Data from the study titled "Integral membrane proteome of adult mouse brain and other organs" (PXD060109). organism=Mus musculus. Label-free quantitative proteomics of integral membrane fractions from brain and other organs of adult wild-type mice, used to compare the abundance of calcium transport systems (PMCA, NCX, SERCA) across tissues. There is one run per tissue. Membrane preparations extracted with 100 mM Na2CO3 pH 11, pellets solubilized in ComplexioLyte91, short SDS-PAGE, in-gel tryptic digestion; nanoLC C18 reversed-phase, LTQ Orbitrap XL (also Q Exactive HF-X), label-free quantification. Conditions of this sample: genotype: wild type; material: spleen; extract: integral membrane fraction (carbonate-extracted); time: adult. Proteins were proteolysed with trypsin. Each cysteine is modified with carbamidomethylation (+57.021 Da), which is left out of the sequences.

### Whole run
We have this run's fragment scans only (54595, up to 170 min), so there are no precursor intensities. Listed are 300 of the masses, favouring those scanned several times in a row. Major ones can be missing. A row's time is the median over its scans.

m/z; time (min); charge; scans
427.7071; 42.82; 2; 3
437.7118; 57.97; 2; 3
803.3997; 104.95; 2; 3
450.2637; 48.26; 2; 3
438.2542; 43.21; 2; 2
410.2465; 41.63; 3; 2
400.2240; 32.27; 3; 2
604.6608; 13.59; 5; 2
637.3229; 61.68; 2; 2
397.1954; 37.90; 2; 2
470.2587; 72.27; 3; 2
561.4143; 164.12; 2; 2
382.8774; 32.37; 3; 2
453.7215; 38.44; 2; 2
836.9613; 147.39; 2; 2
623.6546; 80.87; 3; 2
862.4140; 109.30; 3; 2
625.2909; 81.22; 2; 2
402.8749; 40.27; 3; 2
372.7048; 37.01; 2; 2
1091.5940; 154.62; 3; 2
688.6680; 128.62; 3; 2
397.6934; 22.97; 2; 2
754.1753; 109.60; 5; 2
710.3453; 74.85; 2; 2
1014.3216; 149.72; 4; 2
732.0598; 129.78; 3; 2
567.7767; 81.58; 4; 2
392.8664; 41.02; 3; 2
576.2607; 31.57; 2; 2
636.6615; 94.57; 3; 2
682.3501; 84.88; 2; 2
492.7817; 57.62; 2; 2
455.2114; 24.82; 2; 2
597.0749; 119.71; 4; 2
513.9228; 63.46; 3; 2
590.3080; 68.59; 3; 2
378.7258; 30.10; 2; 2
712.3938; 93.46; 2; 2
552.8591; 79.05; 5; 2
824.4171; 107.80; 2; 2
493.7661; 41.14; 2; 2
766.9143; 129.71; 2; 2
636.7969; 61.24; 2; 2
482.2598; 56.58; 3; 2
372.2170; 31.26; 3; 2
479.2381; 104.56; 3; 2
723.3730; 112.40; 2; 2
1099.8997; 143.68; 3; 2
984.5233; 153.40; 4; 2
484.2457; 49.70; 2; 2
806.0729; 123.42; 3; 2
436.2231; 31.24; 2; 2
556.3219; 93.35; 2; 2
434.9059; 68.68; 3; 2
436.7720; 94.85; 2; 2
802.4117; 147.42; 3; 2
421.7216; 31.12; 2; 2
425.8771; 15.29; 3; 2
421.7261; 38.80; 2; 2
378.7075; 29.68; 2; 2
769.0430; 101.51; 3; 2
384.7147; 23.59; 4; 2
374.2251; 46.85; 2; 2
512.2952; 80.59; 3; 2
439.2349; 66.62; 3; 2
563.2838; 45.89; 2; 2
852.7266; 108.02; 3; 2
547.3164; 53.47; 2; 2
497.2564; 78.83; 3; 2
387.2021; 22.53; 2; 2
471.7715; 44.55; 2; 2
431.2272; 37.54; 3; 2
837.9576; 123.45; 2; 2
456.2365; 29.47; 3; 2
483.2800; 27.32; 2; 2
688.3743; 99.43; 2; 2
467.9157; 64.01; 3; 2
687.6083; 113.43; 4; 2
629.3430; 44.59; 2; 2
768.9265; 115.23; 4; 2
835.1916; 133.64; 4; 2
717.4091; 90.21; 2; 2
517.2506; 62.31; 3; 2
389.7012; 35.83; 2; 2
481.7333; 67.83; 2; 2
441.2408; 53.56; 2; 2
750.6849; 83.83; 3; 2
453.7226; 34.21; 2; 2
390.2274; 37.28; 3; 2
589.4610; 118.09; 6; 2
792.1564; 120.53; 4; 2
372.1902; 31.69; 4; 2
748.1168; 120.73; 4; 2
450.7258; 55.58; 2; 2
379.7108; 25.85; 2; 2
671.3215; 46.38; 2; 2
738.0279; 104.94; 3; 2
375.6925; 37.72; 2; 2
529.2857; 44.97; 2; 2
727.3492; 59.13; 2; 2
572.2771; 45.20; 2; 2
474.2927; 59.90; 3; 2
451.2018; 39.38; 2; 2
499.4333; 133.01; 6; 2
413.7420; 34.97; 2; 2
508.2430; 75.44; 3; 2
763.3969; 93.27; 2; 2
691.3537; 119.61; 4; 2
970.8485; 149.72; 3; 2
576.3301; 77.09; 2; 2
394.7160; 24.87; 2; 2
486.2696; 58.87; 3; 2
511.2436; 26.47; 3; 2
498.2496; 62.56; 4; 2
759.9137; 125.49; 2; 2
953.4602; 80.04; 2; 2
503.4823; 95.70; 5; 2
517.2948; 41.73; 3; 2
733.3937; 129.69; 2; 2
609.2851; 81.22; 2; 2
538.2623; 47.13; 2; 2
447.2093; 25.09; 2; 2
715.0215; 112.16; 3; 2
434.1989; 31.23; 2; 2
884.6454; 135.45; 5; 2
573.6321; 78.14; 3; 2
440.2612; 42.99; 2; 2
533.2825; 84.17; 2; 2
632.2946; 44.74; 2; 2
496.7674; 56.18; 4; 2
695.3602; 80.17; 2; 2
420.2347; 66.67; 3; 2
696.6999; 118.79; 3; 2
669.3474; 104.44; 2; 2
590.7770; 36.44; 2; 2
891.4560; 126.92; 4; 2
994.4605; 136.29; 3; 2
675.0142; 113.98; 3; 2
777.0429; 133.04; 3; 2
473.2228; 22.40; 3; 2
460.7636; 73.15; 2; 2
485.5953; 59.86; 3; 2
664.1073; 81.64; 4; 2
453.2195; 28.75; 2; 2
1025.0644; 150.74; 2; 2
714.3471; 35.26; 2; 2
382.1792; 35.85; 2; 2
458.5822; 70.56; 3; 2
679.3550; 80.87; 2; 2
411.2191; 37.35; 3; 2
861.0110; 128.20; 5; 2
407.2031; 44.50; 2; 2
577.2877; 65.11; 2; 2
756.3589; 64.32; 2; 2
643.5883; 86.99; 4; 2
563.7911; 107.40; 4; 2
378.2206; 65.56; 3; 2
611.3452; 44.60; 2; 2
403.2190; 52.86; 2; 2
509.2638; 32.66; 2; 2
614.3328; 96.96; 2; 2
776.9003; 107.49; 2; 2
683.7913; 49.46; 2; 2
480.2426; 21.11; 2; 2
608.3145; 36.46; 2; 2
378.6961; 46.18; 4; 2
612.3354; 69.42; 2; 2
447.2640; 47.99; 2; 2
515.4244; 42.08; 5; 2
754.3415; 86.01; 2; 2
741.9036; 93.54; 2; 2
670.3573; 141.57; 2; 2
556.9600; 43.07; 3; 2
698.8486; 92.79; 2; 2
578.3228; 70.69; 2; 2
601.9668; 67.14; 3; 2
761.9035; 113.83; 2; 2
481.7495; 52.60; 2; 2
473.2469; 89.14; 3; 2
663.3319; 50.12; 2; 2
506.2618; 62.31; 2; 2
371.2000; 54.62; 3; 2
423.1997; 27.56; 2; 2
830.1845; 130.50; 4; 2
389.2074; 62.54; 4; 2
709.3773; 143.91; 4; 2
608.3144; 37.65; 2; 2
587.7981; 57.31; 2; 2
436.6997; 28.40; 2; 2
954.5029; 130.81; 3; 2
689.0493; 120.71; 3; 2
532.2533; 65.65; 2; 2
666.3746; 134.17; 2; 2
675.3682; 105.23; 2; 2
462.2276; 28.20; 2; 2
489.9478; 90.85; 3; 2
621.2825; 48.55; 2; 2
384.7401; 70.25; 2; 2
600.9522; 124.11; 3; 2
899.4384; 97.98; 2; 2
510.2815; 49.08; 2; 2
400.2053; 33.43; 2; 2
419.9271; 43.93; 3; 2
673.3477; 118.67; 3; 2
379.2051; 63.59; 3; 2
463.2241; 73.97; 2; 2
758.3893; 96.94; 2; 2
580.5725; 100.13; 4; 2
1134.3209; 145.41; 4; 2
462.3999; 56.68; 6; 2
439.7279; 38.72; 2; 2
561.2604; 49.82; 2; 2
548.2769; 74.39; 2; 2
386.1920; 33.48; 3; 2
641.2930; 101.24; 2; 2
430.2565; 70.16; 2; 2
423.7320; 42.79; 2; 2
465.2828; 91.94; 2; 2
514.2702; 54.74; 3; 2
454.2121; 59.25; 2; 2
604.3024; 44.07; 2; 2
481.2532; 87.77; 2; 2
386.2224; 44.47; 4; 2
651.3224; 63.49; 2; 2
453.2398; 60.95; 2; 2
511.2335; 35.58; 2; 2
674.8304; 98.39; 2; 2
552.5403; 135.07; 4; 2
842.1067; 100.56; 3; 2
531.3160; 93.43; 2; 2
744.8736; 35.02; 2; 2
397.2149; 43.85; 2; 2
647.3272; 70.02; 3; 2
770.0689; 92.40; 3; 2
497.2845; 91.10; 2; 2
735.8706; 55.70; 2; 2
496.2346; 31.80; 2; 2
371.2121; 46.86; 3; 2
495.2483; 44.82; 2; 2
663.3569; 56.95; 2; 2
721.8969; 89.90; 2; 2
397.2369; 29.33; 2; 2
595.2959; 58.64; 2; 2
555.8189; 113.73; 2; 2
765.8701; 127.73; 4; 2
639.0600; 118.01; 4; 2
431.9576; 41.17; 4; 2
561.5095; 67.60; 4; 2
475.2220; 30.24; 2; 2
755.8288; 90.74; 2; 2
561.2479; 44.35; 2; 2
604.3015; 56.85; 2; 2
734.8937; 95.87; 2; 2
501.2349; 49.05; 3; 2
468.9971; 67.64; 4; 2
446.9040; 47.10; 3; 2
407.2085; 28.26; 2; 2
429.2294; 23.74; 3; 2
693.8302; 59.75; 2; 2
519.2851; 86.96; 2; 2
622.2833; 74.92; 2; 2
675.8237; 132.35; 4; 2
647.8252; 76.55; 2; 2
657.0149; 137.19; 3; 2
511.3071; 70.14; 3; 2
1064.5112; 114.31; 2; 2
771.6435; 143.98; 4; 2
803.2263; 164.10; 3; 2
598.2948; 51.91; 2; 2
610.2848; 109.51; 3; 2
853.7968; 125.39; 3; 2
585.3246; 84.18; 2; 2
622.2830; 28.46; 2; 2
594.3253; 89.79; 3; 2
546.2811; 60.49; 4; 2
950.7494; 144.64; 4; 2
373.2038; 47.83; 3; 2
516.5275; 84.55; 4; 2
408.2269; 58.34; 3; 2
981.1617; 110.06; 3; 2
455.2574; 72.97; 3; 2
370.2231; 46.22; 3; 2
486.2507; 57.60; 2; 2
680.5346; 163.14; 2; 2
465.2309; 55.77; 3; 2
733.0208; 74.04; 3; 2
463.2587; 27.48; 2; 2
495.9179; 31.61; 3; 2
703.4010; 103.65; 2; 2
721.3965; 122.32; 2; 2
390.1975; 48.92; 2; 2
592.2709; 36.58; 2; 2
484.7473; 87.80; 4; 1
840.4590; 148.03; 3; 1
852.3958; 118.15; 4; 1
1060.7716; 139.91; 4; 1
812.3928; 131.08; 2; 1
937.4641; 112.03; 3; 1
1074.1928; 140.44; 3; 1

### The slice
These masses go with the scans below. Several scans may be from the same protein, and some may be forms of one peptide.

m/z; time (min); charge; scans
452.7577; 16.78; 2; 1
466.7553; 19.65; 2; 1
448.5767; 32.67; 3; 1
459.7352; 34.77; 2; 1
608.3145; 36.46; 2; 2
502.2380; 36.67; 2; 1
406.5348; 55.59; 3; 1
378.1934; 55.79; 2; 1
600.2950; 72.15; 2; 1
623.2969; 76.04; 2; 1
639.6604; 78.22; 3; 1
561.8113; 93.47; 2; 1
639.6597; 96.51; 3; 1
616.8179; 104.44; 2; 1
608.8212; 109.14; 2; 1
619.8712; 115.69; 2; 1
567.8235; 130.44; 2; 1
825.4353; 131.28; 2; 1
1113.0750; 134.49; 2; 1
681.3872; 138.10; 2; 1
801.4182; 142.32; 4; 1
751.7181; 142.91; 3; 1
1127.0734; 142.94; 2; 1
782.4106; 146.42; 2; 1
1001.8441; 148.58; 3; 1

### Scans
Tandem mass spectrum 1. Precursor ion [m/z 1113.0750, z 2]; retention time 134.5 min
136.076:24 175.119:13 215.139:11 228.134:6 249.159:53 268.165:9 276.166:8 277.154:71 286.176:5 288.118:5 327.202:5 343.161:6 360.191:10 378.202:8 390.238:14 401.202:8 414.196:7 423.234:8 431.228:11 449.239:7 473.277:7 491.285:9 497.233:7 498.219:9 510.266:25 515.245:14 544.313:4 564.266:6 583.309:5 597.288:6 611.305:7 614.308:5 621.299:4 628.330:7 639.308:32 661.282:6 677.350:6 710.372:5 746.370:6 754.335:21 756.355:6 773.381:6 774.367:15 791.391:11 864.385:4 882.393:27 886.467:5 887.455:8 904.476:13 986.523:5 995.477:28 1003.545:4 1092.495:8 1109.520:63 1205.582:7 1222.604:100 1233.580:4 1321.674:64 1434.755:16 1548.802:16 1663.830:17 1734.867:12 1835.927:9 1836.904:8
Peak assignments: 175.119 [y1 +R] | 276.166 [y2 +T] | 423.234 [y3 +F] | 510.266 [y4 +S] | 639.308 [y5 +E] | 754.335 [y6 +D] | 882.393 [y7 +Q] | 995.477 [y8 +L] | 1109.520 [y9 +N] | 1222.604 [y10 +L] | 1321.674 [y11 +V] | 1434.755 [y12 +L] | 1548.802 [y13 +N] | 1663.830 [y14 +D] | 1734.867 [y15 +A] | 277.154 [b2 +IY] | 390.238 [b3 +L] | 491.285 [b4 +T] | 677.350 [b6 +AD] | 791.391 [b7 +N] | 904.476 [b8 +L] | 1003.545 [b9 +V] | 621.299 [y5-H2O] | 864.385 [y7-H2O] | 1092.495 [y9-NH3] | 1205.582 [y10-NH3] | 473.277 [b4-H2O] | 544.313 [b5-H2O] | 773.381 [b7-H2O] | 774.367 [b7-NH3] | 886.467 [b8-H2O] | 887.455 [b8-NH3] | 986.523 [b9-NH3] | 249.159 [a2] | 215.139 [internal LT] | 228.134 [internal NL] | 268.165 [internal LTA-H2O] | 286.176 [internal LTA] | 288.118 [internal TAD] | 327.202 [internal NLV] | 343.161 [internal DNL] | 360.191 [internal YLT-H2O] | 378.202 [internal YLT] | 401.202 [internal LTAD] | 414.196 [internal ADNL] | 449.239 [internal YLTA] | 136.076 [imm Y]
Leading candidate: IYLTADNLVLNLQDESFTR, 99%
Protein: Prohibitin-2 (Phb2, O35129)

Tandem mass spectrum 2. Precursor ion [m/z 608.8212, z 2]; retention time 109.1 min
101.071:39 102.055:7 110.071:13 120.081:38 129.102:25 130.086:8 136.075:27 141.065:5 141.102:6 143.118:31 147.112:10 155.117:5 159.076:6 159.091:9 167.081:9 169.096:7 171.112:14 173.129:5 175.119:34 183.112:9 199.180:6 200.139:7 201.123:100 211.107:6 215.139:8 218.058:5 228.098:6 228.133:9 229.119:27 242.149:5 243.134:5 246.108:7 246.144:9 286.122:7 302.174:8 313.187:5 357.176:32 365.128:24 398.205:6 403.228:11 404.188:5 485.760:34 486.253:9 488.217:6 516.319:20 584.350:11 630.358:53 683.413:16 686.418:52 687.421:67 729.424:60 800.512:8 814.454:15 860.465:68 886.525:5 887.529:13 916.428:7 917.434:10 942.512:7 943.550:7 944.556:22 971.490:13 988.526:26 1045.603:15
Peak assignments: 175.119 [y1 +R] | 403.228 [y3 +S(+27.99)L] | 516.319 [y4 +I] | 630.358 [y5 +N] | 729.424 [y6 +V] | 860.465 [y7 +M] | 988.526 [y8 +Q] | 229.119 [b2 +DL] | 357.176 [b3 +Q] | 488.217 [b4 +M] | 971.490 [y8-NH3] | 485.760 [y8-H2O^2+] | 486.253 [y8-NH3^2+] | 211.107 [b2-H2O] | 201.123 [a2] | 200.139 [internal NI-CO] | 228.133 [internal NI] | 242.149 [internal LQ] | 101.071 [imm Q]
Leading candidate: DLQMVNIS(+27.99)LR, 90%
Protein: Prohibitin-2 (Phb2, O35129)

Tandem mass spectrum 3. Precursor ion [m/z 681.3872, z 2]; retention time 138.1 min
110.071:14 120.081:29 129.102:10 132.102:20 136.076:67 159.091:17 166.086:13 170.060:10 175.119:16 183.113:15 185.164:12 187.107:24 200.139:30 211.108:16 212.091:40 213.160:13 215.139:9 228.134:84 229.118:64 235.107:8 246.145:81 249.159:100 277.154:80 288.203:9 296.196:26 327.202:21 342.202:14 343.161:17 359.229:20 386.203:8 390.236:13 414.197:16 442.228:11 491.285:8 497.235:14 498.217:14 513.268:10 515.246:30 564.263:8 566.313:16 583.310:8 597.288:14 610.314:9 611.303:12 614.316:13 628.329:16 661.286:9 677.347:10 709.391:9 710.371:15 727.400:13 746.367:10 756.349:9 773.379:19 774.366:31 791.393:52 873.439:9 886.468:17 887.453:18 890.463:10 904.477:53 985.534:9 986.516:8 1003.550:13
Compared with scan 1, the neutral mass is about 863.38 Da lighter. The peaks in common include scan 1's b2, b3, b4, b6, b7, b8 and b9. Moved by the same mass: scan 1's y8 to 132.102 (y1 here), y9 to 246.145 (y2 here), y10 to 359.229 (y3 here).
Peak assignments: 132.102 [y1 +L] | 246.145 [y2 +N] | 359.229 [y3 +L] | 277.154 [b2 +IY] | 390.236 [b3 +L] | 491.285 [b4 +T] | 677.347 [b6 +AD] | 791.393 [b7 +N] | 904.477 [b8 +L] | 1003.550 [b9 +V] | 228.134 [y2-H2O] | 229.118 [y2-NH3] | 342.202 [y3-NH3] | 773.379 [b7-H2O] | 774.366 [b7-NH3] | 886.468 [b8-H2O] | 887.453 [b8-NH3] | 985.534 [b9-H2O] | 986.516 [b9-NH3] | 249.159 [a2] | 185.164 [internal LV-CO] | 213.160 [internal LV] | 215.139 [internal LT] | 327.202 [internal NLV] | 343.161 [internal DNL] | 414.197 [internal ADNL] | 442.228 [internal DNLV] | 136.076 [imm Y]
Leading candidate: IYLTADNLVLNL, 99%
Protein: Prohibitin-2 (Phb2, O35129)

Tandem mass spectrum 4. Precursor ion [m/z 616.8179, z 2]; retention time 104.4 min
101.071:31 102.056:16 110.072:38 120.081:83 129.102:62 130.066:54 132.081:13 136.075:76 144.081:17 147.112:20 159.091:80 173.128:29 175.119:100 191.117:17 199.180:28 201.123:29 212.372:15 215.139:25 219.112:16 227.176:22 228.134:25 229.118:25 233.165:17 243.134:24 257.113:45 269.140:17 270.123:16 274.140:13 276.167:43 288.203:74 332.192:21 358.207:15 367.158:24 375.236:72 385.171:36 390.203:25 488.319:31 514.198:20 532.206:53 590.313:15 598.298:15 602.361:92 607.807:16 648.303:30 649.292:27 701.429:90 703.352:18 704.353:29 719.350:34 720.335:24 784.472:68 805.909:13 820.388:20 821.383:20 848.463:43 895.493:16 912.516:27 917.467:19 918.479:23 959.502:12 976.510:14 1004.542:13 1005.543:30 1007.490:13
Peak assignments: 175.119 [y1 +R] | 288.203 [y2 +L] | 375.236 [y3 +S] | 488.319 [y4 +I] | 602.361 [y5 +N] | 701.429 [y6 +V] | 848.463 [y7 +M(+15.99)] | 257.113 [b2 +(+27.99)-DL] | 385.171 [b3 +Q] | 532.206 [b4 +M(+15.99)] | 358.207 [y3-NH3] | 784.472 [y7-CH4SO] | 959.502 [y8-NH3] | 367.158 [b3-H2O] | 514.198 [b4-H2O] | 229.118 [a2] | 607.807 [prec-H2O^2+] | 101.071 [imm Q]
Leading candidate: (+27.99)-DLQM(+15.99)VNISLR, 90%
Protein: Prohibitin-2 (Phb2, O35129)

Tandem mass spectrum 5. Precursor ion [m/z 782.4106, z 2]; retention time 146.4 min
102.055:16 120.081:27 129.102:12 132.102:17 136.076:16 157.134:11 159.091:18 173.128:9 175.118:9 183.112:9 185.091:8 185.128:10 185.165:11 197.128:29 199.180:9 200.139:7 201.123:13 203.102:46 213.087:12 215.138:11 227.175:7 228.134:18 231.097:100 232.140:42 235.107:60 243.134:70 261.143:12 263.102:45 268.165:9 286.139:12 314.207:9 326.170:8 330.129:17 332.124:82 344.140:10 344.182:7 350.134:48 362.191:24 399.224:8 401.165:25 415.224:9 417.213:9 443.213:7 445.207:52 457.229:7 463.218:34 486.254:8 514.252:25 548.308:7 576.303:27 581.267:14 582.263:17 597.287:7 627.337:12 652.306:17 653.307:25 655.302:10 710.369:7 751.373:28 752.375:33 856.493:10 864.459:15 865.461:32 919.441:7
Peak assignments: 132.102 [y1 +L] | 261.143 [y2 +E] | 362.191 [y3 +T] | 263.102 [b2 +DF] | 350.134 [b3 +S] | 463.218 [b4 +L] | 576.303 [b5 +I] | 919.441 [b8 +LDD] | 243.134 [y2-H2O] | 344.182 [y3-H2O] | 332.124 [b3-H2O] | 445.207 [b4-H2O] | 235.107 [a2] | 548.308 [a5] | 286.139 [internal DVA] | 314.207 [internal SLI] | 330.129 [internal DDV] | 399.224 [internal DVAI] | 401.165 [internal DDVA] | 443.213 [internal LDDV] | 457.229 [internal ILDD] | 102.055 [imm E] | 120.081 [imm F]
Leading candidate: DFSLILDDVAITEL, 99%
Protein: Prohibitin-2 (Phb2, O35129)

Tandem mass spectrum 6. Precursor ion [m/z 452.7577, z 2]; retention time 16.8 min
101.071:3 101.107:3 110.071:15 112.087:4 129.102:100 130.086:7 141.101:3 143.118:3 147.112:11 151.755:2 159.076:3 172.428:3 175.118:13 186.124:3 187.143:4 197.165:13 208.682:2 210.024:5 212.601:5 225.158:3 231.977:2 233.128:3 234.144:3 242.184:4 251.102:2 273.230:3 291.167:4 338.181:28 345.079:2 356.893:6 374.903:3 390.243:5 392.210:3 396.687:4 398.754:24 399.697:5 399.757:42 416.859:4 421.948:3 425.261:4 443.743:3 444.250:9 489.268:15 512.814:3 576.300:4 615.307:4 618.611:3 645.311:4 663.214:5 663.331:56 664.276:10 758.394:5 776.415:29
Peak assignments: 147.112 [y1 +K] | 234.144 [y2 +S] | 291.167 [y3 +G] | 392.210 [y4 +T] | 489.268 [y5 +P] | 576.300 [y6 +S] | 663.331 [y7 +S] | 776.415 [y8 +I] | 242.184 [b2 +KI] | 758.394 [b8] | 129.102 [y1-H2O] | 130.086 [y1-NH3] | 645.311 [y7-H2O] | 225.158 [b2-NH3] | 101.107 [a1] | 444.250 [prec-NH3^2+]
Leading candidate: KISSPTGSK, 99%
Protein: Prohibitin-2 (Phb2, O35129)

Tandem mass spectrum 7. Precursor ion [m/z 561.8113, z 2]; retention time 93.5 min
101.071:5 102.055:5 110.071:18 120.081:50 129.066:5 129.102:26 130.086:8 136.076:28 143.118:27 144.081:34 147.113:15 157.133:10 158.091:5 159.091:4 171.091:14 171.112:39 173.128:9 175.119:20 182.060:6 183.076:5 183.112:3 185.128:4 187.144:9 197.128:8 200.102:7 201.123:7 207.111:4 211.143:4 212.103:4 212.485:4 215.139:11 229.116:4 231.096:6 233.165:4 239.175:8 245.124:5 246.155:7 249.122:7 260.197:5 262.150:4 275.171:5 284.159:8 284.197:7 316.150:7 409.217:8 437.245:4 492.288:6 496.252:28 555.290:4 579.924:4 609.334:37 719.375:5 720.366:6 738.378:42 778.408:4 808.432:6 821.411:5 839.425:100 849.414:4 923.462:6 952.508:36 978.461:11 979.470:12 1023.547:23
Peak assignments: 175.119 [y1 +R] | 262.150 [y2 +S] | 409.217 [y3 +F] | 496.252 [y4 +S] | 609.334 [y5 +L] | 738.378 [y6 +E] | 839.425 [y7 +T] | 952.508 [y8 +I] | 1023.547 [y9 +A] | 171.112 [b2 +VA] | 284.197 [b3 +I] | 158.091 [y1-NH3] | 245.124 [y2-NH3] | 720.366 [y6-H2O] | 821.411 [y7-H2O] | 143.118 [a2] | 157.133 [internal AI-CO] | 173.128 [internal LS-CO] | 183.112 [internal LS-H2O] | 185.128 [internal AI] | 187.144 [internal IT-CO] | 197.128 [internal IT-H2O] | 201.123 [internal LS] | 215.139 [internal IT] | 231.096 [internal TE] | 102.055 [imm E] | 120.081 [imm F]
Leading candidate: VAITELSFSR, 99%
Protein: Prohibitin-2 (Phb2, O35129)

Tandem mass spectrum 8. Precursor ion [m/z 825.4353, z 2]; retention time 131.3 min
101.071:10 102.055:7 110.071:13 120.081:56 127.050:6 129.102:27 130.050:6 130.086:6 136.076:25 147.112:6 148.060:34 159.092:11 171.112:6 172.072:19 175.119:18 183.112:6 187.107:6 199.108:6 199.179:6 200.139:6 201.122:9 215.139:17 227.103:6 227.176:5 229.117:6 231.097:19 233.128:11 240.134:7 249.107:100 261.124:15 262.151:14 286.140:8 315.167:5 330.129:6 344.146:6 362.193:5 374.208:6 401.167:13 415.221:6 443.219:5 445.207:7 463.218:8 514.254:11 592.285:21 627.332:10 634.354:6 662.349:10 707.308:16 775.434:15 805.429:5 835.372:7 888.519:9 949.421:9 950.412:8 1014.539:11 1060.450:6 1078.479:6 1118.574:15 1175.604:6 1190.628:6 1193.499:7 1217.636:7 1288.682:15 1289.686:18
Peak assignments: 148.060 [y1 +E] | 249.107 [y2 +T] | 362.193 [y3 +I] | 200.139 [b2 +AK] | 315.167 [b3 +D] | 662.349 [b6 +FSL] | 775.434 [b7 +I] | 888.519 [b8 +L] | 1118.574 [b10 +DD] | 1217.636 [b11 +V] | 1288.682 [b12 +A] | 130.050 [y1-H2O] | 231.097 [y2-H2O] | 415.221 [y4-H2O] | 183.112 [b2-NH3] | 445.207 [b4-NH3] | 634.354 [a6] | 171.112 [internal VA] | 199.179 [internal LI-CO] | 201.122 [internal SL] | 215.139 [internal IT] | 227.176 [internal LI] | 229.117 [internal LD] | 286.140 [internal DVA] | 330.129 [internal DDV] | 344.146 [internal LDD] | 401.167 [internal DDVA] | 463.218 [internal DFSL] | 102.055 [imm E] | 120.081 [imm F] | 1289.686 [b12 isotope]
Leading candidate: AKDFSLILDDVAITE, 99%
Protein: Prohibitin-2 (Phb2, O35129)

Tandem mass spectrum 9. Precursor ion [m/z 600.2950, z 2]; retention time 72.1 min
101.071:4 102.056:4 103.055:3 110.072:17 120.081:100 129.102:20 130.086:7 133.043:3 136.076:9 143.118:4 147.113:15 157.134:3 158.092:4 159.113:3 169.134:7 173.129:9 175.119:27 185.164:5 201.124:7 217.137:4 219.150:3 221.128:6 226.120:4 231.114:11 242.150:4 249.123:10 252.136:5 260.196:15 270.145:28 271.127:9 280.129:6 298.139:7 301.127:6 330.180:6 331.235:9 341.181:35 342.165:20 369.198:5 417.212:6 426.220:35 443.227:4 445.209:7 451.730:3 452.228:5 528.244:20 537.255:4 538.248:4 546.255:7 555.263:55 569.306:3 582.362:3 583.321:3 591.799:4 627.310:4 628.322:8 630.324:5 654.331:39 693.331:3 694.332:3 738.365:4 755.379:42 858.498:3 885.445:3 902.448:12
Peak assignments: 175.119 [y1 +R] | 369.198 [y3 +GH] | 426.220 [y4 +G] | 555.263 [y5 +E] | 654.331 [y6 +V] | 755.379 [y7 +T] | 902.448 [y8 +F] | 451.730 [y8^2+] | 298.139 [b3 +ES(-18.01)V] | 445.209 [b4 +F] | 546.255 [b5 +T] | 158.092 [y1-NH3] | 537.255 [y5-H2O] | 280.129 [b3-H2O] | 528.244 [b5-H2O] | 627.310 [b6-H2O] | 102.056 [a1] | 270.145 [a3] | 417.212 [a4] | 173.129 [internal TV-CO] | 201.124 [internal TV] | 221.128 [internal FT-CO] | 231.114 [internal FT-H2O] | 249.123 [internal FT] | 110.072 [imm H] | 120.081 [imm F]
Leading candidate: ES(-18.01)VFTVEGGHR, 45%; E(-18.01)SVFTVEGGHR, 40%
Protein: Prohibitin-2 (Phb2, O35129)

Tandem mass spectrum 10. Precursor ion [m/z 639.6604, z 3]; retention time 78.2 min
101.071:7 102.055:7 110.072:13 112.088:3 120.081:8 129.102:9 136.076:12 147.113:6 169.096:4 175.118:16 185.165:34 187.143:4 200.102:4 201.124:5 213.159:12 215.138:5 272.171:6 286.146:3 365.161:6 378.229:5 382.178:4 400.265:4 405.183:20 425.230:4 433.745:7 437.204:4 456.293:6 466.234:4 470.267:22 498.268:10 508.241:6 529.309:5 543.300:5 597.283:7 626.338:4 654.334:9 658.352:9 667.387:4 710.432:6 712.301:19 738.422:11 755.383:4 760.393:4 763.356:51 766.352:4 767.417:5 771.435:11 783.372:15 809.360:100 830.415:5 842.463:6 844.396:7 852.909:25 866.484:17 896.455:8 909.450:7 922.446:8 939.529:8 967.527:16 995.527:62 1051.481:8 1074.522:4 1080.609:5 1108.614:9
Peak assignments: 175.118 [y1 +R] | 466.234 [y3 +YQ] | 597.283 [y4 +M] | 712.301 [y5 +S(+27.99)] | 809.360 [y6 +P] | 405.183 [y6^2+] | 922.446 [y7 +L] | 1051.481 [y8 +E] | 852.909 [y14^2+] | 909.450 [y15^2+ +L] | 213.159 [b2 +VL] | 456.293 [b4 +SR] | 667.387 [b6 +PN] | 738.422 [b7 +A] | 866.484 [b8 +Q] | 433.745 [b8^2+] | 995.527 [b9 +E] | 498.268 [b9^2+] | 1108.614 [b10 +L] | 286.146 [y2-NH3] | 844.396 [y14-NH3^2+] | 425.230 [b8-NH3^2+] | 185.165 [a2] | 710.432 [a7] | 967.527 [a9] | 1080.609 [a10] | 200.102 [internal AQ] | 201.124 [internal LS] | 101.071 [imm Q] | 102.055 [imm E] | 112.088 [imm R-NH3] | 136.076 [imm Y]
Leading candidate: VLSRPNAQELPS(+27.99)MYQR, 90%
Protein: Prohibitin-2 (Phb2, O35129)

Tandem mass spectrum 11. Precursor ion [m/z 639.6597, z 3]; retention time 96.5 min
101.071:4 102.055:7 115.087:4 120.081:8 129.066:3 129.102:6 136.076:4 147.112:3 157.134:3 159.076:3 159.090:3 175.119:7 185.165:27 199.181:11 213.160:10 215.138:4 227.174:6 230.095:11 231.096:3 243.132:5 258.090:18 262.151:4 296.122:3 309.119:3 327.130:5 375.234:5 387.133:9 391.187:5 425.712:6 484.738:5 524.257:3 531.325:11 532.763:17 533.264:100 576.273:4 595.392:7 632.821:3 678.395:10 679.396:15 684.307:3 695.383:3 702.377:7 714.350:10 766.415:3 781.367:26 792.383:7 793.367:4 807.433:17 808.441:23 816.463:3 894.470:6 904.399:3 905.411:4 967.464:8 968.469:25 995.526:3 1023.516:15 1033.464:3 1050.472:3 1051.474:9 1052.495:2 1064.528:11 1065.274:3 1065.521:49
Peak assignments: 175.119 [y1 +R] | 684.307 [y5] | 781.367 [y6 +P] | 391.187 [y6^2+] | 576.273 [y9^2+ +QEL] | 213.160 [b2 +VL] | 695.383 [b6] | 766.415 [b7 +A] | 894.470 [b8 +Q] | 1023.516 [b9 +E] | 185.165 [a2] | 995.526 [a9] | 101.071 [imm Q] | 102.055 [imm E] | 136.076 [imm Y]
Leading candidate: VLS(+27.99)RPNAQELPSMYQR, 70%; (+27.99)-VLSRPNAQELPSMYQR, 15%; another sequence or form, 15%
Protein: Prohibitin-2 (Phb2, O35129)

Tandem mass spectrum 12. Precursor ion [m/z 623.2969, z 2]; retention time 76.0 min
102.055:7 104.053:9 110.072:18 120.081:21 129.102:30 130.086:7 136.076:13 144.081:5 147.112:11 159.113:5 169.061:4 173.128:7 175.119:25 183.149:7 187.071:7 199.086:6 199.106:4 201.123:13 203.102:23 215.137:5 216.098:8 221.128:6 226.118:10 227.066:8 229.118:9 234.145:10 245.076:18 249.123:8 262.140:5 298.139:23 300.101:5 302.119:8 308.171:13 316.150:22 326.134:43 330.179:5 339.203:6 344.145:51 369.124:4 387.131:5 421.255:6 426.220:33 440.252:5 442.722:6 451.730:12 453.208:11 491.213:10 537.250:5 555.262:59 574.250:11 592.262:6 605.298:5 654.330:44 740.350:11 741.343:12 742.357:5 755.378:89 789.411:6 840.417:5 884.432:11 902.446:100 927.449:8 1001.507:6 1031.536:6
Peak assignments: 175.119 [y1 +R] | 426.220 [y4 +GGH] | 555.262 [y5 +E] | 654.330 [y6 +V] | 755.378 [y7 +T] | 902.446 [y8 +F] | 451.730 [y8^2+] | 1001.507 [y9 +V] | 245.076 [b2 +(+27.99)-ES] | 344.145 [b3 +V] | 491.213 [b4 +F] | 592.262 [b5 +T] | 537.250 [y5-H2O] | 884.432 [y8-H2O] | 442.722 [y8-H2O^2+] | 227.066 [b2-H2O] | 326.134 [b3-H2O] | 574.250 [b5-H2O] | 316.150 [a3] | 169.061 [internal EG-H2O] | 173.128 [internal TV-CO] | 187.071 [internal EG] | 201.123 [internal TV] | 221.128 [internal FT-CO] | 229.118 [internal VE] | 249.123 [internal FT] | 102.055 [imm E] | 110.072 [imm H] | 120.081 [imm F]
Leading candidate: (+27.99)-ESVFTVEGGHR, 80%; ES(+27.99)VFTVEGGHR, 5%
Protein: Prohibitin-2 (Phb2, O35129)

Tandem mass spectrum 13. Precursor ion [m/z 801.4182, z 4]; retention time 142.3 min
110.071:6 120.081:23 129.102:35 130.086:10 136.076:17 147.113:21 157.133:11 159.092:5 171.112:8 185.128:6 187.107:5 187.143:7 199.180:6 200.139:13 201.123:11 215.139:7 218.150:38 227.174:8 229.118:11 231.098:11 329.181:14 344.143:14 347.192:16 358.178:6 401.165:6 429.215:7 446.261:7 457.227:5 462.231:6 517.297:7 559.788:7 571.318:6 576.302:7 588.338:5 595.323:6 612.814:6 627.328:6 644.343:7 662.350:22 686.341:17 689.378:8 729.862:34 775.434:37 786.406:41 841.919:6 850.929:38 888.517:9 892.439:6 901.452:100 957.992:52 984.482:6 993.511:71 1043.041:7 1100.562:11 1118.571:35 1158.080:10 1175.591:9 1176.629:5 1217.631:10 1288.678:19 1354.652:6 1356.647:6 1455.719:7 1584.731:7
Relative to scan 8, the neutral mass is about 1552.79 Da heavier. Shared peaks include scan 8's b2, b6, b7, b8, b10, b11 and b12.
Peak assignments: 147.113 [y1 +K] | 218.150 [y2 +A] | 347.192 [y3 +E] | 446.261 [y4 +V] | 517.297 [y5 +A] | 588.338 [y6 +A] | 689.378 [y7 +T] | 612.814 [y11^2+] | 686.341 [y12^2+ +F] | 729.862 [y13^2+ +S] | 786.406 [y14^2+ +L] | 850.929 [y15^2+ +E] | 901.452 [y16^2+ +T] | 957.992 [y17^2+ +I] | 993.511 [y18^2+ +A] | 1043.041 [y19^2+ +V] | 1100.562 [y20^2+ +D] | 1158.080 [y21^2+ +D] | 200.139 [b2 +AK] | 462.231 [b4 +DF] | 662.350 [b6 +SL] | 775.434 [b7 +I] | 888.517 [b8 +L] | 1118.571 [b10 +DD] | 559.788 [b10^2+] | 1217.631 [b11 +V] | 1288.678 [b12 +A] | 129.102 [y1-H2O] | 130.086 [y1-NH3] | 201.123 [y2-NH3] | 329.181 [y3-H2O] | 1354.652 [y12-NH3] | 841.919 [y15-H2O^2+] | 892.439 [y16-H2O^2+] | 644.343 [b6-H2O] | 157.133 [internal AI-CO] | 171.112 [internal VA] | 185.128 [internal AI] | 187.143 [internal IT-CO] | 199.180 [internal LI-CO] | 215.139 [internal IT] | 227.174 [internal LI] | 229.118 [internal LD] | 231.098 [internal TE] | 344.143 [internal LDD] | 401.165 [internal DDVA] | 457.227 [internal ILDD] | 120.081 [imm F] | 136.076 [imm Y]
Leading candidate: AKDFSLILDDVAITELSFSREYTAAVEAK, 99%
Protein: Prohibitin-2 (Phb2, O35129)

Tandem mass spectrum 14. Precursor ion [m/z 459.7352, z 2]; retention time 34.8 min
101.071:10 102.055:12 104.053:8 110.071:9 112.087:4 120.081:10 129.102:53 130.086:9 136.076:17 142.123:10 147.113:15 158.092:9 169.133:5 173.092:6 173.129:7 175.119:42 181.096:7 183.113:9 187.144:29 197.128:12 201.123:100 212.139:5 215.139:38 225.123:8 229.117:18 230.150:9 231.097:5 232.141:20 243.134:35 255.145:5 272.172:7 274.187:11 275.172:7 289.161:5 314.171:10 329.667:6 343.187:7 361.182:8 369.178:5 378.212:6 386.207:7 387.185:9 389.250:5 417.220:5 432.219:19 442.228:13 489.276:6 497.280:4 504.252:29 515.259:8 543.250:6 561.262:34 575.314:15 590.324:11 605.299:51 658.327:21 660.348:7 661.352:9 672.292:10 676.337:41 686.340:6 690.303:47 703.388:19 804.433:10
Peak assignments: 175.119 [y1 +R] | 289.161 [y2 +N] | 417.220 [y3 +Q] | 504.252 [y4 +S] | 605.299 [y5 +T] | 676.337 [y6 +A] | 243.134 [b2 +(+27.99)-TI] | 314.171 [b3 +A] | 158.092 [y1-NH3] | 658.327 [y6-H2O] | 329.667 [y6-H2O^2+] | 386.207 [y7-H2O^2+] | 225.123 [b2-H2O] | 102.055 [a1] | 215.139 [a2] | 101.071 [imm Q] | 112.087 [imm R-NH3]
Leading candidate: (+27.99)-TIATSQNR, 65%; T(+27.99)IATSQNR, 15%; another sequence or form, 20%
Protein: Prohibitin-2 (Phb2, O35129)

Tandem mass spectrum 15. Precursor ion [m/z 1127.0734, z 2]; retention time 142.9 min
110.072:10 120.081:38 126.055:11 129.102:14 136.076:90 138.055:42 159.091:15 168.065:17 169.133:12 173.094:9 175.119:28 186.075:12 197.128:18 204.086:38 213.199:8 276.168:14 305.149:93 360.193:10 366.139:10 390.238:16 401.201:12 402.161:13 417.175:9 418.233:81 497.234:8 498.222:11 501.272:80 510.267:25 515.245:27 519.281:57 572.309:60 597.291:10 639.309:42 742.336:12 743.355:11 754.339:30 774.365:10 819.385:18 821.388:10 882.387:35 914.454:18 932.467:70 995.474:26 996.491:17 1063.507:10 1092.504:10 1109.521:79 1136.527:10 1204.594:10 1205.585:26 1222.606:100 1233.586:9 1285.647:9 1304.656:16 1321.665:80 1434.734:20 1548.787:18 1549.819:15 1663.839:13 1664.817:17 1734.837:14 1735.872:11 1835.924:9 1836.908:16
Compared with scan 1, this peptide measures about 28.00 Da heavier. The peaks in common include that scan's y8, y9, y10, y11, y12, y13, y14 and y15. Moved by the same mass: that scan's b2 to 305.149, b3 to 418.233, b4 to 519.281, b7 to 819.385, b8 to 932.467.
Peak assignments: 175.119 [y1 +R] | 276.168 [y2 +T] | 510.267 [y4 +SF] | 639.309 [y5 +E] | 754.339 [y6 +D] | 882.387 [y7 +Q] | 995.474 [y8 +L] | 1109.521 [y9 +N] | 1222.606 [y10 +L] | 1321.665 [y11 +V] | 1434.734 [y12 +L] | 1548.787 [y13 +N] | 1663.839 [y14 +D] | 1734.837 [y15 +A] | 1835.924 [y16 +T] | 305.149 [b2 +(+27.99)-IY] | 418.233 [b3 +L] | 519.281 [b4 +T] | 819.385 [b7 +ADN] | 932.467 [b8 +L] | 1092.504 [y9-NH3] | 1204.594 [y10-H2O] | 1205.585 [y10-NH3] | 1304.656 [y11-NH3] | 501.272 [b4-H2O] | 572.309 [b5-H2O] | 914.454 [b8-H2O] | 390.238 [a3] | 173.094 [internal TA] | 401.201 [internal LTAD] | 402.161 [internal TADN] | 120.081 [imm F] | 136.076 [imm Y]
Leading candidate: (+27.99)-IYLTADNLVLNLQDESFTR, 90%
Protein: Prohibitin-2 (Phb2, O35129)

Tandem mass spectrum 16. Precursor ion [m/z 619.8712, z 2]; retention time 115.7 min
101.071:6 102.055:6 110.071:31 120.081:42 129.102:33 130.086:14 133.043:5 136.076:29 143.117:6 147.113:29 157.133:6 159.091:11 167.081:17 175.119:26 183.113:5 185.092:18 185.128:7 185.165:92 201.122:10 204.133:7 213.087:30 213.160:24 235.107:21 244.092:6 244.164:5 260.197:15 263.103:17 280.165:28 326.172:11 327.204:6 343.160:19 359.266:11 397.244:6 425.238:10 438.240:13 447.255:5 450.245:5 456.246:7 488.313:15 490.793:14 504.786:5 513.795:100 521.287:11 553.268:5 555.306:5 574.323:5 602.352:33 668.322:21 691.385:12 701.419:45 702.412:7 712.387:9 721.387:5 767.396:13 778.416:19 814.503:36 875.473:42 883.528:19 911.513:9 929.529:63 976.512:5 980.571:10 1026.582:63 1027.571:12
Peak assignments: 147.113 [y1 +K] | 260.197 [y2 +L] | 359.266 [y3 +V] | 488.313 [y4 +E] | 602.352 [y5 +N] | 701.419 [y6 +V] | 814.503 [y7 +I] | 929.529 [y8 +S(+27.99)] | 1026.582 [y9 +P] | 513.795 [y9^2+] | 213.160 [b2 +VL] | 425.238 [b4 +PS(+27.99)] | 129.102 [y1-H2O] | 130.086 [y1-NH3] | 911.513 [y8-H2O] | 504.786 [y9-H2O^2+] | 185.165 [a2] | 397.244 [a4] | 185.092 [internal PS(+27.99)-CO] | 213.087 [internal PS(+27.99)] | 244.092 [internal NE] | 326.172 [internal LPS(+27.99)] | 327.204 [internal IVN] | 343.160 [internal VNE] | 456.246 [internal IVNE] | 668.322 [internal PS(+27.99)IVNE] | 102.055 [imm E]
Leading candidate: VLPS(+27.99)IVNEVLK, 90%
Protein: Prohibitin-2 (Phb2, O35129)

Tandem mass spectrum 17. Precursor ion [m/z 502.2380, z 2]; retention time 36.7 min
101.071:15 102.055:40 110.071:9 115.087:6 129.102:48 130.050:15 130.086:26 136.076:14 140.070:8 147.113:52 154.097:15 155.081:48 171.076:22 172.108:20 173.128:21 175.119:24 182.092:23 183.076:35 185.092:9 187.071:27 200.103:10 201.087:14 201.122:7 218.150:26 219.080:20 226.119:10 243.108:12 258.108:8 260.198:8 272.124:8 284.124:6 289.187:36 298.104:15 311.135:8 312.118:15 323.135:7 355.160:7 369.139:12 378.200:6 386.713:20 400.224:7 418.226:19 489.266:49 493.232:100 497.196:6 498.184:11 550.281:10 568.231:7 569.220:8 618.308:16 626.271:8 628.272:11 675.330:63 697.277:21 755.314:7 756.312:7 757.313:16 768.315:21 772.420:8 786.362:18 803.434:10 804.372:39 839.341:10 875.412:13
Peak assignments: 147.113 [y1 +K] | 218.150 [y2 +A] | 289.187 [y3 +A] | 418.226 [y4 +E] | 489.266 [y5 +A] | 618.308 [y6 +E] | 675.330 [y7 +G] | 804.372 [y8 +E] | 875.412 [y9 +A] | 200.103 [b2 +QA] | 129.102 [y1-H2O] | 130.086 [y1-NH3] | 201.122 [y2-NH3] | 786.362 [y8-H2O] | 182.092 [b2-H2O] | 183.076 [b2-NH3] | 311.135 [b3-H2O] | 312.118 [b3-NH3] | 369.139 [b4-NH3] | 497.196 [b5-H2O] | 498.184 [b5-NH3] | 568.231 [b6-H2O] | 569.220 [b6-NH3] | 697.277 [b7-H2O] | 768.315 [b8-H2O] | 101.071 [a1] | 172.108 [a2] | 493.232 [prec-H2O^2+] | 187.071 [internal EG] | 201.087 [internal AE] | 258.108 [internal AEG] | 272.124 [internal AEA] | 102.055 [imm E]
Leading candidate: QAEGEAEAAK, 99%
Protein: Prohibitin-2 (Phb2, O35129)

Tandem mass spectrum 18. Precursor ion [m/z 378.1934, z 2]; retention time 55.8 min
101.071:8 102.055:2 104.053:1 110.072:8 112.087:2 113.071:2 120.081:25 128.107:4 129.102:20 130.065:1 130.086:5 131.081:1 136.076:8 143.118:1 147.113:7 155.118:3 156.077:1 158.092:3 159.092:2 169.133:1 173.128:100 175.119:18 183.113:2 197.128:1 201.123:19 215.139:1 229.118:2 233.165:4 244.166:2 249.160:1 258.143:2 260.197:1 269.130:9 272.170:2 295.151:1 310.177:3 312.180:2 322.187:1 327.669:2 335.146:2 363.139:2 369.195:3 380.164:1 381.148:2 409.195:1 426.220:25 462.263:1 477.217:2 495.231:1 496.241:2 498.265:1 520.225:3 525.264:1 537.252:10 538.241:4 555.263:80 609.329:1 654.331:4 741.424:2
Peak assignments: 175.119 [y1 +R] | 312.180 [y2 +H] | 369.195 [y3 +G] | 426.220 [y4 +G] | 555.263 [y5 +E] | 654.331 [y6 +V] | 327.669 [y6^2+] | 201.123 [b2 +TV] | 158.092 [y1-NH3] | 295.151 [y2-NH3] | 409.195 [y4-NH3] | 537.252 [y5-H2O] | 538.241 [y5-NH3] | 269.130 [y5-H2O^2+] | 183.113 [b2-H2O] | 173.128 [a2] | 229.118 [internal VE] | 381.148 [internal EGGH] | 102.055 [imm E] | 110.072 [imm H] | 112.087 [imm R-NH3]
Leading candidate: TVEGGHR, 99%
Protein: Prohibitin-2 (Phb2, O35129)

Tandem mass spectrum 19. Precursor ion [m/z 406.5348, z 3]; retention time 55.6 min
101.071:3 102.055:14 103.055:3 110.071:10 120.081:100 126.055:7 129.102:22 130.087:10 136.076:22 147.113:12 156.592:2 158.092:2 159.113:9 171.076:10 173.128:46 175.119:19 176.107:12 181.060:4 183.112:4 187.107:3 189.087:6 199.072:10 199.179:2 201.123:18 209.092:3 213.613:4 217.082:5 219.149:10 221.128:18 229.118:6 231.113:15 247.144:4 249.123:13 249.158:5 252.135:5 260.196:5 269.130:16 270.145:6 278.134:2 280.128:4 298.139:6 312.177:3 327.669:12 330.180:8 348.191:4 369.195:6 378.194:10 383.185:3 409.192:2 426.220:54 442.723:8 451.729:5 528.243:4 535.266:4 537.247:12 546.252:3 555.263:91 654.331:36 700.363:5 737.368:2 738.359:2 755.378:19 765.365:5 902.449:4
Compared with scan 18, the neutral mass is about 462.21 Da heavier. The peaks in common include that scan's y1, y2, y3, y4, y5, y6 and y6^2+.
Peak assignments: 175.119 [y1 +R] | 312.177 [y2 +H] | 156.592 [y2^2+] | 369.195 [y3 +G] | 426.220 [y4 +G] | 213.613 [y4^2+] | 555.263 [y5 +E] | 278.134 [y5^2+] | 654.331 [y6 +V] | 327.669 [y6^2+] | 755.378 [y7 +T] | 378.194 [y7^2+] | 902.449 [y8 +F] | 451.729 [y8^2+] | 217.082 [b2 +ES] | 158.092 [y1-NH3] | 409.192 [y4-NH3] | 537.247 [y5-H2O] | 269.130 [y5-H2O^2+] | 737.368 [y7-H2O] | 738.359 [y7-NH3] | 442.723 [y8-H2O^2+] | 199.072 [b2-H2O] | 298.139 [b3-H2O] | 546.252 [b5-H2O] | 102.055 [a1] | 189.087 [a2] | 159.113 [internal SV-CO] | 173.128 [internal TV-CO] | 183.112 [internal TV-H2O] | 187.107 [internal SV] | 201.123 [internal TV] | 219.149 [internal VF-CO] | 221.128 [internal FT-CO] | 229.118 [internal VE] | 231.113 [internal FT-H2O] | 247.144 [internal VF] | 249.123 [internal FT] | 330.180 [internal VFT-H2O] | 348.191 [internal VFT] | 110.071 [imm H] | 120.081 [imm F]
Leading candidate: ESVFTVEGGHR, 99%
Protein: Prohibitin-2 (Phb2, O35129)

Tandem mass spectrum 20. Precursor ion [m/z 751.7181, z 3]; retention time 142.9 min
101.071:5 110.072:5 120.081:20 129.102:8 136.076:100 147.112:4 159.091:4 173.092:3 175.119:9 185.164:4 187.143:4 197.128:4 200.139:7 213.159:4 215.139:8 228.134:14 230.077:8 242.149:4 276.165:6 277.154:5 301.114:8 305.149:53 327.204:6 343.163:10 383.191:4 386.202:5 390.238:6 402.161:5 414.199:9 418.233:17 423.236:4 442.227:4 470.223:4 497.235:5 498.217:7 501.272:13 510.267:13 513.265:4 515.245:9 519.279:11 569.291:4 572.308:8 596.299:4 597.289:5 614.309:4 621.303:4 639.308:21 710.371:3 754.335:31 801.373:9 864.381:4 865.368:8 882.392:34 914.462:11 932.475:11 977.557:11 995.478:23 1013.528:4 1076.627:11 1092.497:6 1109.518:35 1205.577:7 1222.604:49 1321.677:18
Peak assignments: no assignments
Leading candidate: no peptide assigned

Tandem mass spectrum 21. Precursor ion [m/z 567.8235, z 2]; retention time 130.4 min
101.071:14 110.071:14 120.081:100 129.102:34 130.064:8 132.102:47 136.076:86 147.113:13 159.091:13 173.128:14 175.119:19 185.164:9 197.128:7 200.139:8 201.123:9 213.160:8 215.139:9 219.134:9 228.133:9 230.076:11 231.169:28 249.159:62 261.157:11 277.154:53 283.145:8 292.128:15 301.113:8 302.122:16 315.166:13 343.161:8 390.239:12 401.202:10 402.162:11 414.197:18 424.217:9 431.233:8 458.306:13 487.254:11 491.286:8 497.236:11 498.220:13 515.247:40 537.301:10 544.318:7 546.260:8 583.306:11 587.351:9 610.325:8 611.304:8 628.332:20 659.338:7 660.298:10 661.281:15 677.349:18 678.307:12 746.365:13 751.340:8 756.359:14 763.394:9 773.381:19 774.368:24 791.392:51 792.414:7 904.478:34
Compared with scan 3, the neutral mass is about 227.13 Da lighter. Shared peaks include that scan's b2, b3, b4, b6, b7, b8 and y1.
Peak assignments: 132.102 [y1 +L] | 231.169 [y2 +V] | 277.154 [b2 +IY] | 390.239 [b3 +L] | 491.286 [b4 +T] | 677.349 [b6 +AD] | 791.392 [b7 +N] | 904.478 [b8 +L] | 213.160 [y2-H2O] | 544.318 [b5-H2O] | 659.338 [b6-H2O] | 773.381 [b7-H2O] | 774.368 [b7-NH3] | 249.159 [a2] | 763.394 [a7] | 197.128 [internal LT-H2O] | 200.139 [internal NL-CO] | 215.139 [internal LT] | 228.133 [internal NL] | 230.076 [internal DN] | 301.113 [internal ADN] | 343.161 [internal DNL] | 401.202 [internal LTAD] | 402.162 [internal TADN] | 414.197 [internal ADNL] | 136.076 [imm Y]
Leading candidate: IYLTADNLVL, 99%
Protein: Prohibitin-2 (Phb2, O35129)

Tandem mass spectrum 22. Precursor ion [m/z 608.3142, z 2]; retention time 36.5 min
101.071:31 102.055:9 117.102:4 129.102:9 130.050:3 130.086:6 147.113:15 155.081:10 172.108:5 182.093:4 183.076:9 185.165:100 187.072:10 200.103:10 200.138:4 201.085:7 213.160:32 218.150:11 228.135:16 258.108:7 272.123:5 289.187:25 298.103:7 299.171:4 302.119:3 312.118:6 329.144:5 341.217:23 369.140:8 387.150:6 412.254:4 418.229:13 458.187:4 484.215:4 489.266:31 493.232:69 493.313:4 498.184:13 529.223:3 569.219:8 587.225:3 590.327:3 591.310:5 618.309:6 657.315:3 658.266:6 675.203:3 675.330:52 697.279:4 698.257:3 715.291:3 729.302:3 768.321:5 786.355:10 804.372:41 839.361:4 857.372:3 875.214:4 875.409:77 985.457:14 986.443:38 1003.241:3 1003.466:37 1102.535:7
Relative to scan 17, this peptide measures about 212.15 Da heavier. Recurring here: scan 17's y2, y3, y4, y5, y6, y7, y8 and y9. Moved by the same mass: that scan's b2 to 412.254 (b4 here).
Peak assignments: 147.113 [y1 +K] | 218.150 [y2 +A] | 289.187 [y3 +A] | 418.229 [y4 +E] | 489.266 [y5 +A] | 618.309 [y6 +E] | 675.330 [y7 +G] | 804.372 [y8 +E] | 875.409 [y9 +A] | 1003.466 [y10 +Q] | 1102.535 [y11 +V] | 213.160 [b2 +IV] | 341.217 [b3 +Q] | 412.254 [b4 +A] | 129.102 [y1-H2O] | 130.086 [y1-NH3] | 200.138 [y2-H2O] | 657.315 [y7-H2O] | 786.355 [y8-H2O] | 985.457 [y10-H2O] | 986.443 [y10-NH3] | 493.232 [y10-H2O^2+] | 185.165 [a2] | 172.108 [internal QA-CO] | 183.076 [internal AE-H2O] | 187.072 [internal EG] | 200.103 [internal QA] | 201.085 [internal AE] | 228.135 [internal VQ] | 258.108 [internal AEG] | 272.123 [internal AEA] | 299.171 [internal VQA] | 329.144 [internal QAE] | 387.150 [internal AEGE] | 101.071 [imm Q] | 102.055 [imm E]
Leading candidate: IVQAEGEAEAAK, 99%
Protein: Prohibitin-2 (Phb2, O35129)

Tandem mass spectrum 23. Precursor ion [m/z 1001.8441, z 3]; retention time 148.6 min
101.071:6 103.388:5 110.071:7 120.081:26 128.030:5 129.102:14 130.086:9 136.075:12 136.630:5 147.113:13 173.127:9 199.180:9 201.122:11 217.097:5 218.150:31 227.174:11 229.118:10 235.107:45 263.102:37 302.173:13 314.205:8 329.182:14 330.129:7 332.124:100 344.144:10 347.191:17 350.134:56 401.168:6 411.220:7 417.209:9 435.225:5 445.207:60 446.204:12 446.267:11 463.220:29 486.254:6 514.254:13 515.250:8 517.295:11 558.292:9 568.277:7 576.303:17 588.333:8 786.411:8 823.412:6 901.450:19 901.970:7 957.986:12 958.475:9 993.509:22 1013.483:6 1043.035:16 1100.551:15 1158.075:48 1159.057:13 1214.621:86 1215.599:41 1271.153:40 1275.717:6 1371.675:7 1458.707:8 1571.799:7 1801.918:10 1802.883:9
Against scan 13, this peptide measures about 199.13 Da lighter. Recurring here: scan 13's y5, y6, y14^2+, y16^2+, y17^2+, y18^2+, y19^2+ and y20^2+. Shifted by that mass: that scan's b4 to 263.102 (b2 here), b6 to 463.220 (b4 here), b7 to 576.303 (b5 here).
Peak assignments: 147.113 [y1 +K] | 218.150 [y2 +A] | 347.191 [y3 +E] | 446.267 [y4 +V] | 517.295 [y5 +A] | 588.333 [y6 +A] | 1371.675 [y12] | 1458.707 [y13 +S] | 1571.799 [y14 +L] | 786.411 [y14^2+] | 1801.918 [y16 +TE] | 901.450 [y16^2+] | 957.986 [y17^2+ +I] | 993.509 [y18^2+ +A] | 1043.035 [y19^2+ +V] | 1100.551 [y20^2+ +D] | 1214.621 [y22^2+ +LD] | 1271.153 [y23^2+ +I] | 263.102 [b2 +DF] | 350.134 [b3 +S] | 463.220 [b4 +L] | 576.303 [b5 +I] | 1158.075 [b20^2+] | 129.102 [y1-H2O] | 130.086 [y1-NH3] | 201.122 [y2-NH3] | 329.182 [y3-H2O] | 332.124 [b3-H2O] | 445.207 [b4-H2O] | 558.292 [b5-H2O] | 235.107 [a2] | 435.225 [a4] | 199.180 [internal LI-CO] | 227.174 [internal LI] | 229.118 [internal LD] | 314.205 [internal SLI] | 330.129 [internal DDV] | 344.144 [internal LDD] | 401.168 [internal DDVA] | 120.081 [imm F] | 136.075 [imm Y]
Leading candidate: DFSLILDDVAITELSFSREYTAAVEAK, 99%
Protein: Prohibitin-2 (Phb2, O35129)

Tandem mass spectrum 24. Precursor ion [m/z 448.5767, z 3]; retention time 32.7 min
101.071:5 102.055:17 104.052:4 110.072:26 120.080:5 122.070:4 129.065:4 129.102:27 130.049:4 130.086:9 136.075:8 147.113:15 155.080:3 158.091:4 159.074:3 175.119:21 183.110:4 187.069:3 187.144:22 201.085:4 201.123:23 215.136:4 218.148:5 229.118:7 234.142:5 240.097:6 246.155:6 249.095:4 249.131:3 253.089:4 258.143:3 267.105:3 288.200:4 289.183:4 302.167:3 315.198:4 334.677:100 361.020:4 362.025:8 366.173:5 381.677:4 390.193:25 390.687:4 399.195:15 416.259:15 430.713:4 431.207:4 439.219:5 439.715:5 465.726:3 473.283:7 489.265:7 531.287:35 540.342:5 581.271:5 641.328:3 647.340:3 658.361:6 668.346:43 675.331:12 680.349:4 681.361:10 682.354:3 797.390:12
Compared with scan 22, this peptide measures about 128.09 Da heavier. The peaks in common include scan 22's y1, y2, y3, y5 and y7. Shifted by that mass: scan 22's b4 to 540.342 (b5 here).
Peak assignments: 147.113 [y1 +K] | 218.148 [y2 +A] | 289.183 [y3 +A] | 489.265 [y5 +AE] | 675.331 [y7 +GE] | 540.342 [b5] | 129.102 [y1-H2O] | 130.086 [y1-NH3] | 201.123 [y2-NH3] | 101.071 [imm Q] | 102.055 [imm E]
Leading candidate: KIVQAEGEAEAAK, 80%; another sequence or form, 20%
Protein: Prohibitin-2 (Phb2, O35129), if the peptide is right

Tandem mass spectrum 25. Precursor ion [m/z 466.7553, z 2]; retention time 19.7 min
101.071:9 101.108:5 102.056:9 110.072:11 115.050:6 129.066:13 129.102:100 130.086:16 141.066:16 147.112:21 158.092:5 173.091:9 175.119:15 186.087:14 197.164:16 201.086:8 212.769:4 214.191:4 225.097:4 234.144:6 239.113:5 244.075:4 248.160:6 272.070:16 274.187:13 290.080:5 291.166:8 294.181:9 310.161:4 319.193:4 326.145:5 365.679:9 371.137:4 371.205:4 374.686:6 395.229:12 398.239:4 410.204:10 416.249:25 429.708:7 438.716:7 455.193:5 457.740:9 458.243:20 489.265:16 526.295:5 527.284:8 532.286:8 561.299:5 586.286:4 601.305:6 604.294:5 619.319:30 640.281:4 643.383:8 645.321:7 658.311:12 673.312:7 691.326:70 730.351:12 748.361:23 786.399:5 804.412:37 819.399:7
Compared with scan 6, this peptide measures about 28.00 Da heavier. The peaks in common include scan 6's y1, y2, y3 and y5. Shifted by that mass: scan 6's b8 to 786.399, y6 to 604.294, y7 to 691.326, y8 to 804.412.
Peak assignments: 147.112 [y1 +K] | 234.144 [y2 +S] | 291.166 [y3 +G] | 489.265 [y5 +PT] | 604.294 [y6 +S(+27.99)] | 691.326 [y7 +S] | 804.412 [y8 +I] | 786.399 [b8] | 129.102 [y1-H2O] | 130.086 [y1-NH3] | 586.286 [y6-H2O] | 673.312 [y7-H2O] | 101.108 [a1] | 214.191 [a2] | 458.243 [prec-NH3^2+]
Leading candidate: KISS(+27.99)PTGSK, 65%; KISSPT(+27.99)GSK, 20%; another sequence or form, 15%
Protein: Prohibitin-2 (Phb2, O35129)

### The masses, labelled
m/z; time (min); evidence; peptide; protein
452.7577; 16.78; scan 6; KISSPTGSK; Phb2
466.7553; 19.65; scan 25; KISS(+27.99)PTGSK (site uncertain); Phb2
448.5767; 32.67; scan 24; KIVQAEGEAEAAK (uncertain); Phb2, if the peptide is right
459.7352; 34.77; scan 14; (+27.99)-TIATSQNR (site uncertain); Phb2
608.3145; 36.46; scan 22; IVQAEGEAEAAK; Phb2
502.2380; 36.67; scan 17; QAEGEAEAAK; Phb2
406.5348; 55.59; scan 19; ESVFTVEGGHR; Phb2
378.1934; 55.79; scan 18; TVEGGHR; Phb2
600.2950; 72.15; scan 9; ES(-18.01)VFTVEGGHR (site uncertain); Phb2
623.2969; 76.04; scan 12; (+27.99)-ESVFTVEGGHR (site uncertain); Phb2
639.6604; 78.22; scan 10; VLSRPNAQELPS(+27.99)MYQR; Phb2
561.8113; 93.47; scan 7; VAITELSFSR; Phb2
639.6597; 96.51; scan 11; VLS(+27.99)RPNAQELPSMYQR (site uncertain); Phb2
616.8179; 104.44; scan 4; (+27.99)-DLQM(+15.99)VNISLR; Phb2
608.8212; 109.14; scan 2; DLQMVNIS(+27.99)LR; Phb2
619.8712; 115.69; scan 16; VLPS(+27.99)IVNEVLK; Phb2
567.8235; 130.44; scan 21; IYLTADNLVL; Phb2
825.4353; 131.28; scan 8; AKDFSLILDDVAITE; Phb2
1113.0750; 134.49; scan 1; IYLTADNLVLNLQDESFTR; Phb2
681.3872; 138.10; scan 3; IYLTADNLVLNL; Phb2
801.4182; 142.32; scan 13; AKDFSLILDDVAITELSFSREYTAAVEAK; Phb2
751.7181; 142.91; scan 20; no label; -
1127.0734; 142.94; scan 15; (+27.99)-IYLTADNLVLNLQDESFTR; Phb2
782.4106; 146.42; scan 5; DFSLILDDVAITEL; Phb2
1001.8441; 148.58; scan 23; DFSLILDDVAITELSFSREYTAAVEAK; Phb2

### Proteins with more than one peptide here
- Scans 1, 2, 3, 4, 5, 6, 7, 8, 9, 10, 11, 12, 13, 14, 15, 16, 17, 18, 19, 21, 22, 23 and 25: 17 peptides of Prohibitin-2 (Phb2, O35129). These scans cover residues 38-48, 89-123, 132-142, 172-200, 225-236 and 263-289 of its 299 residues. Scan 24 may belong here too.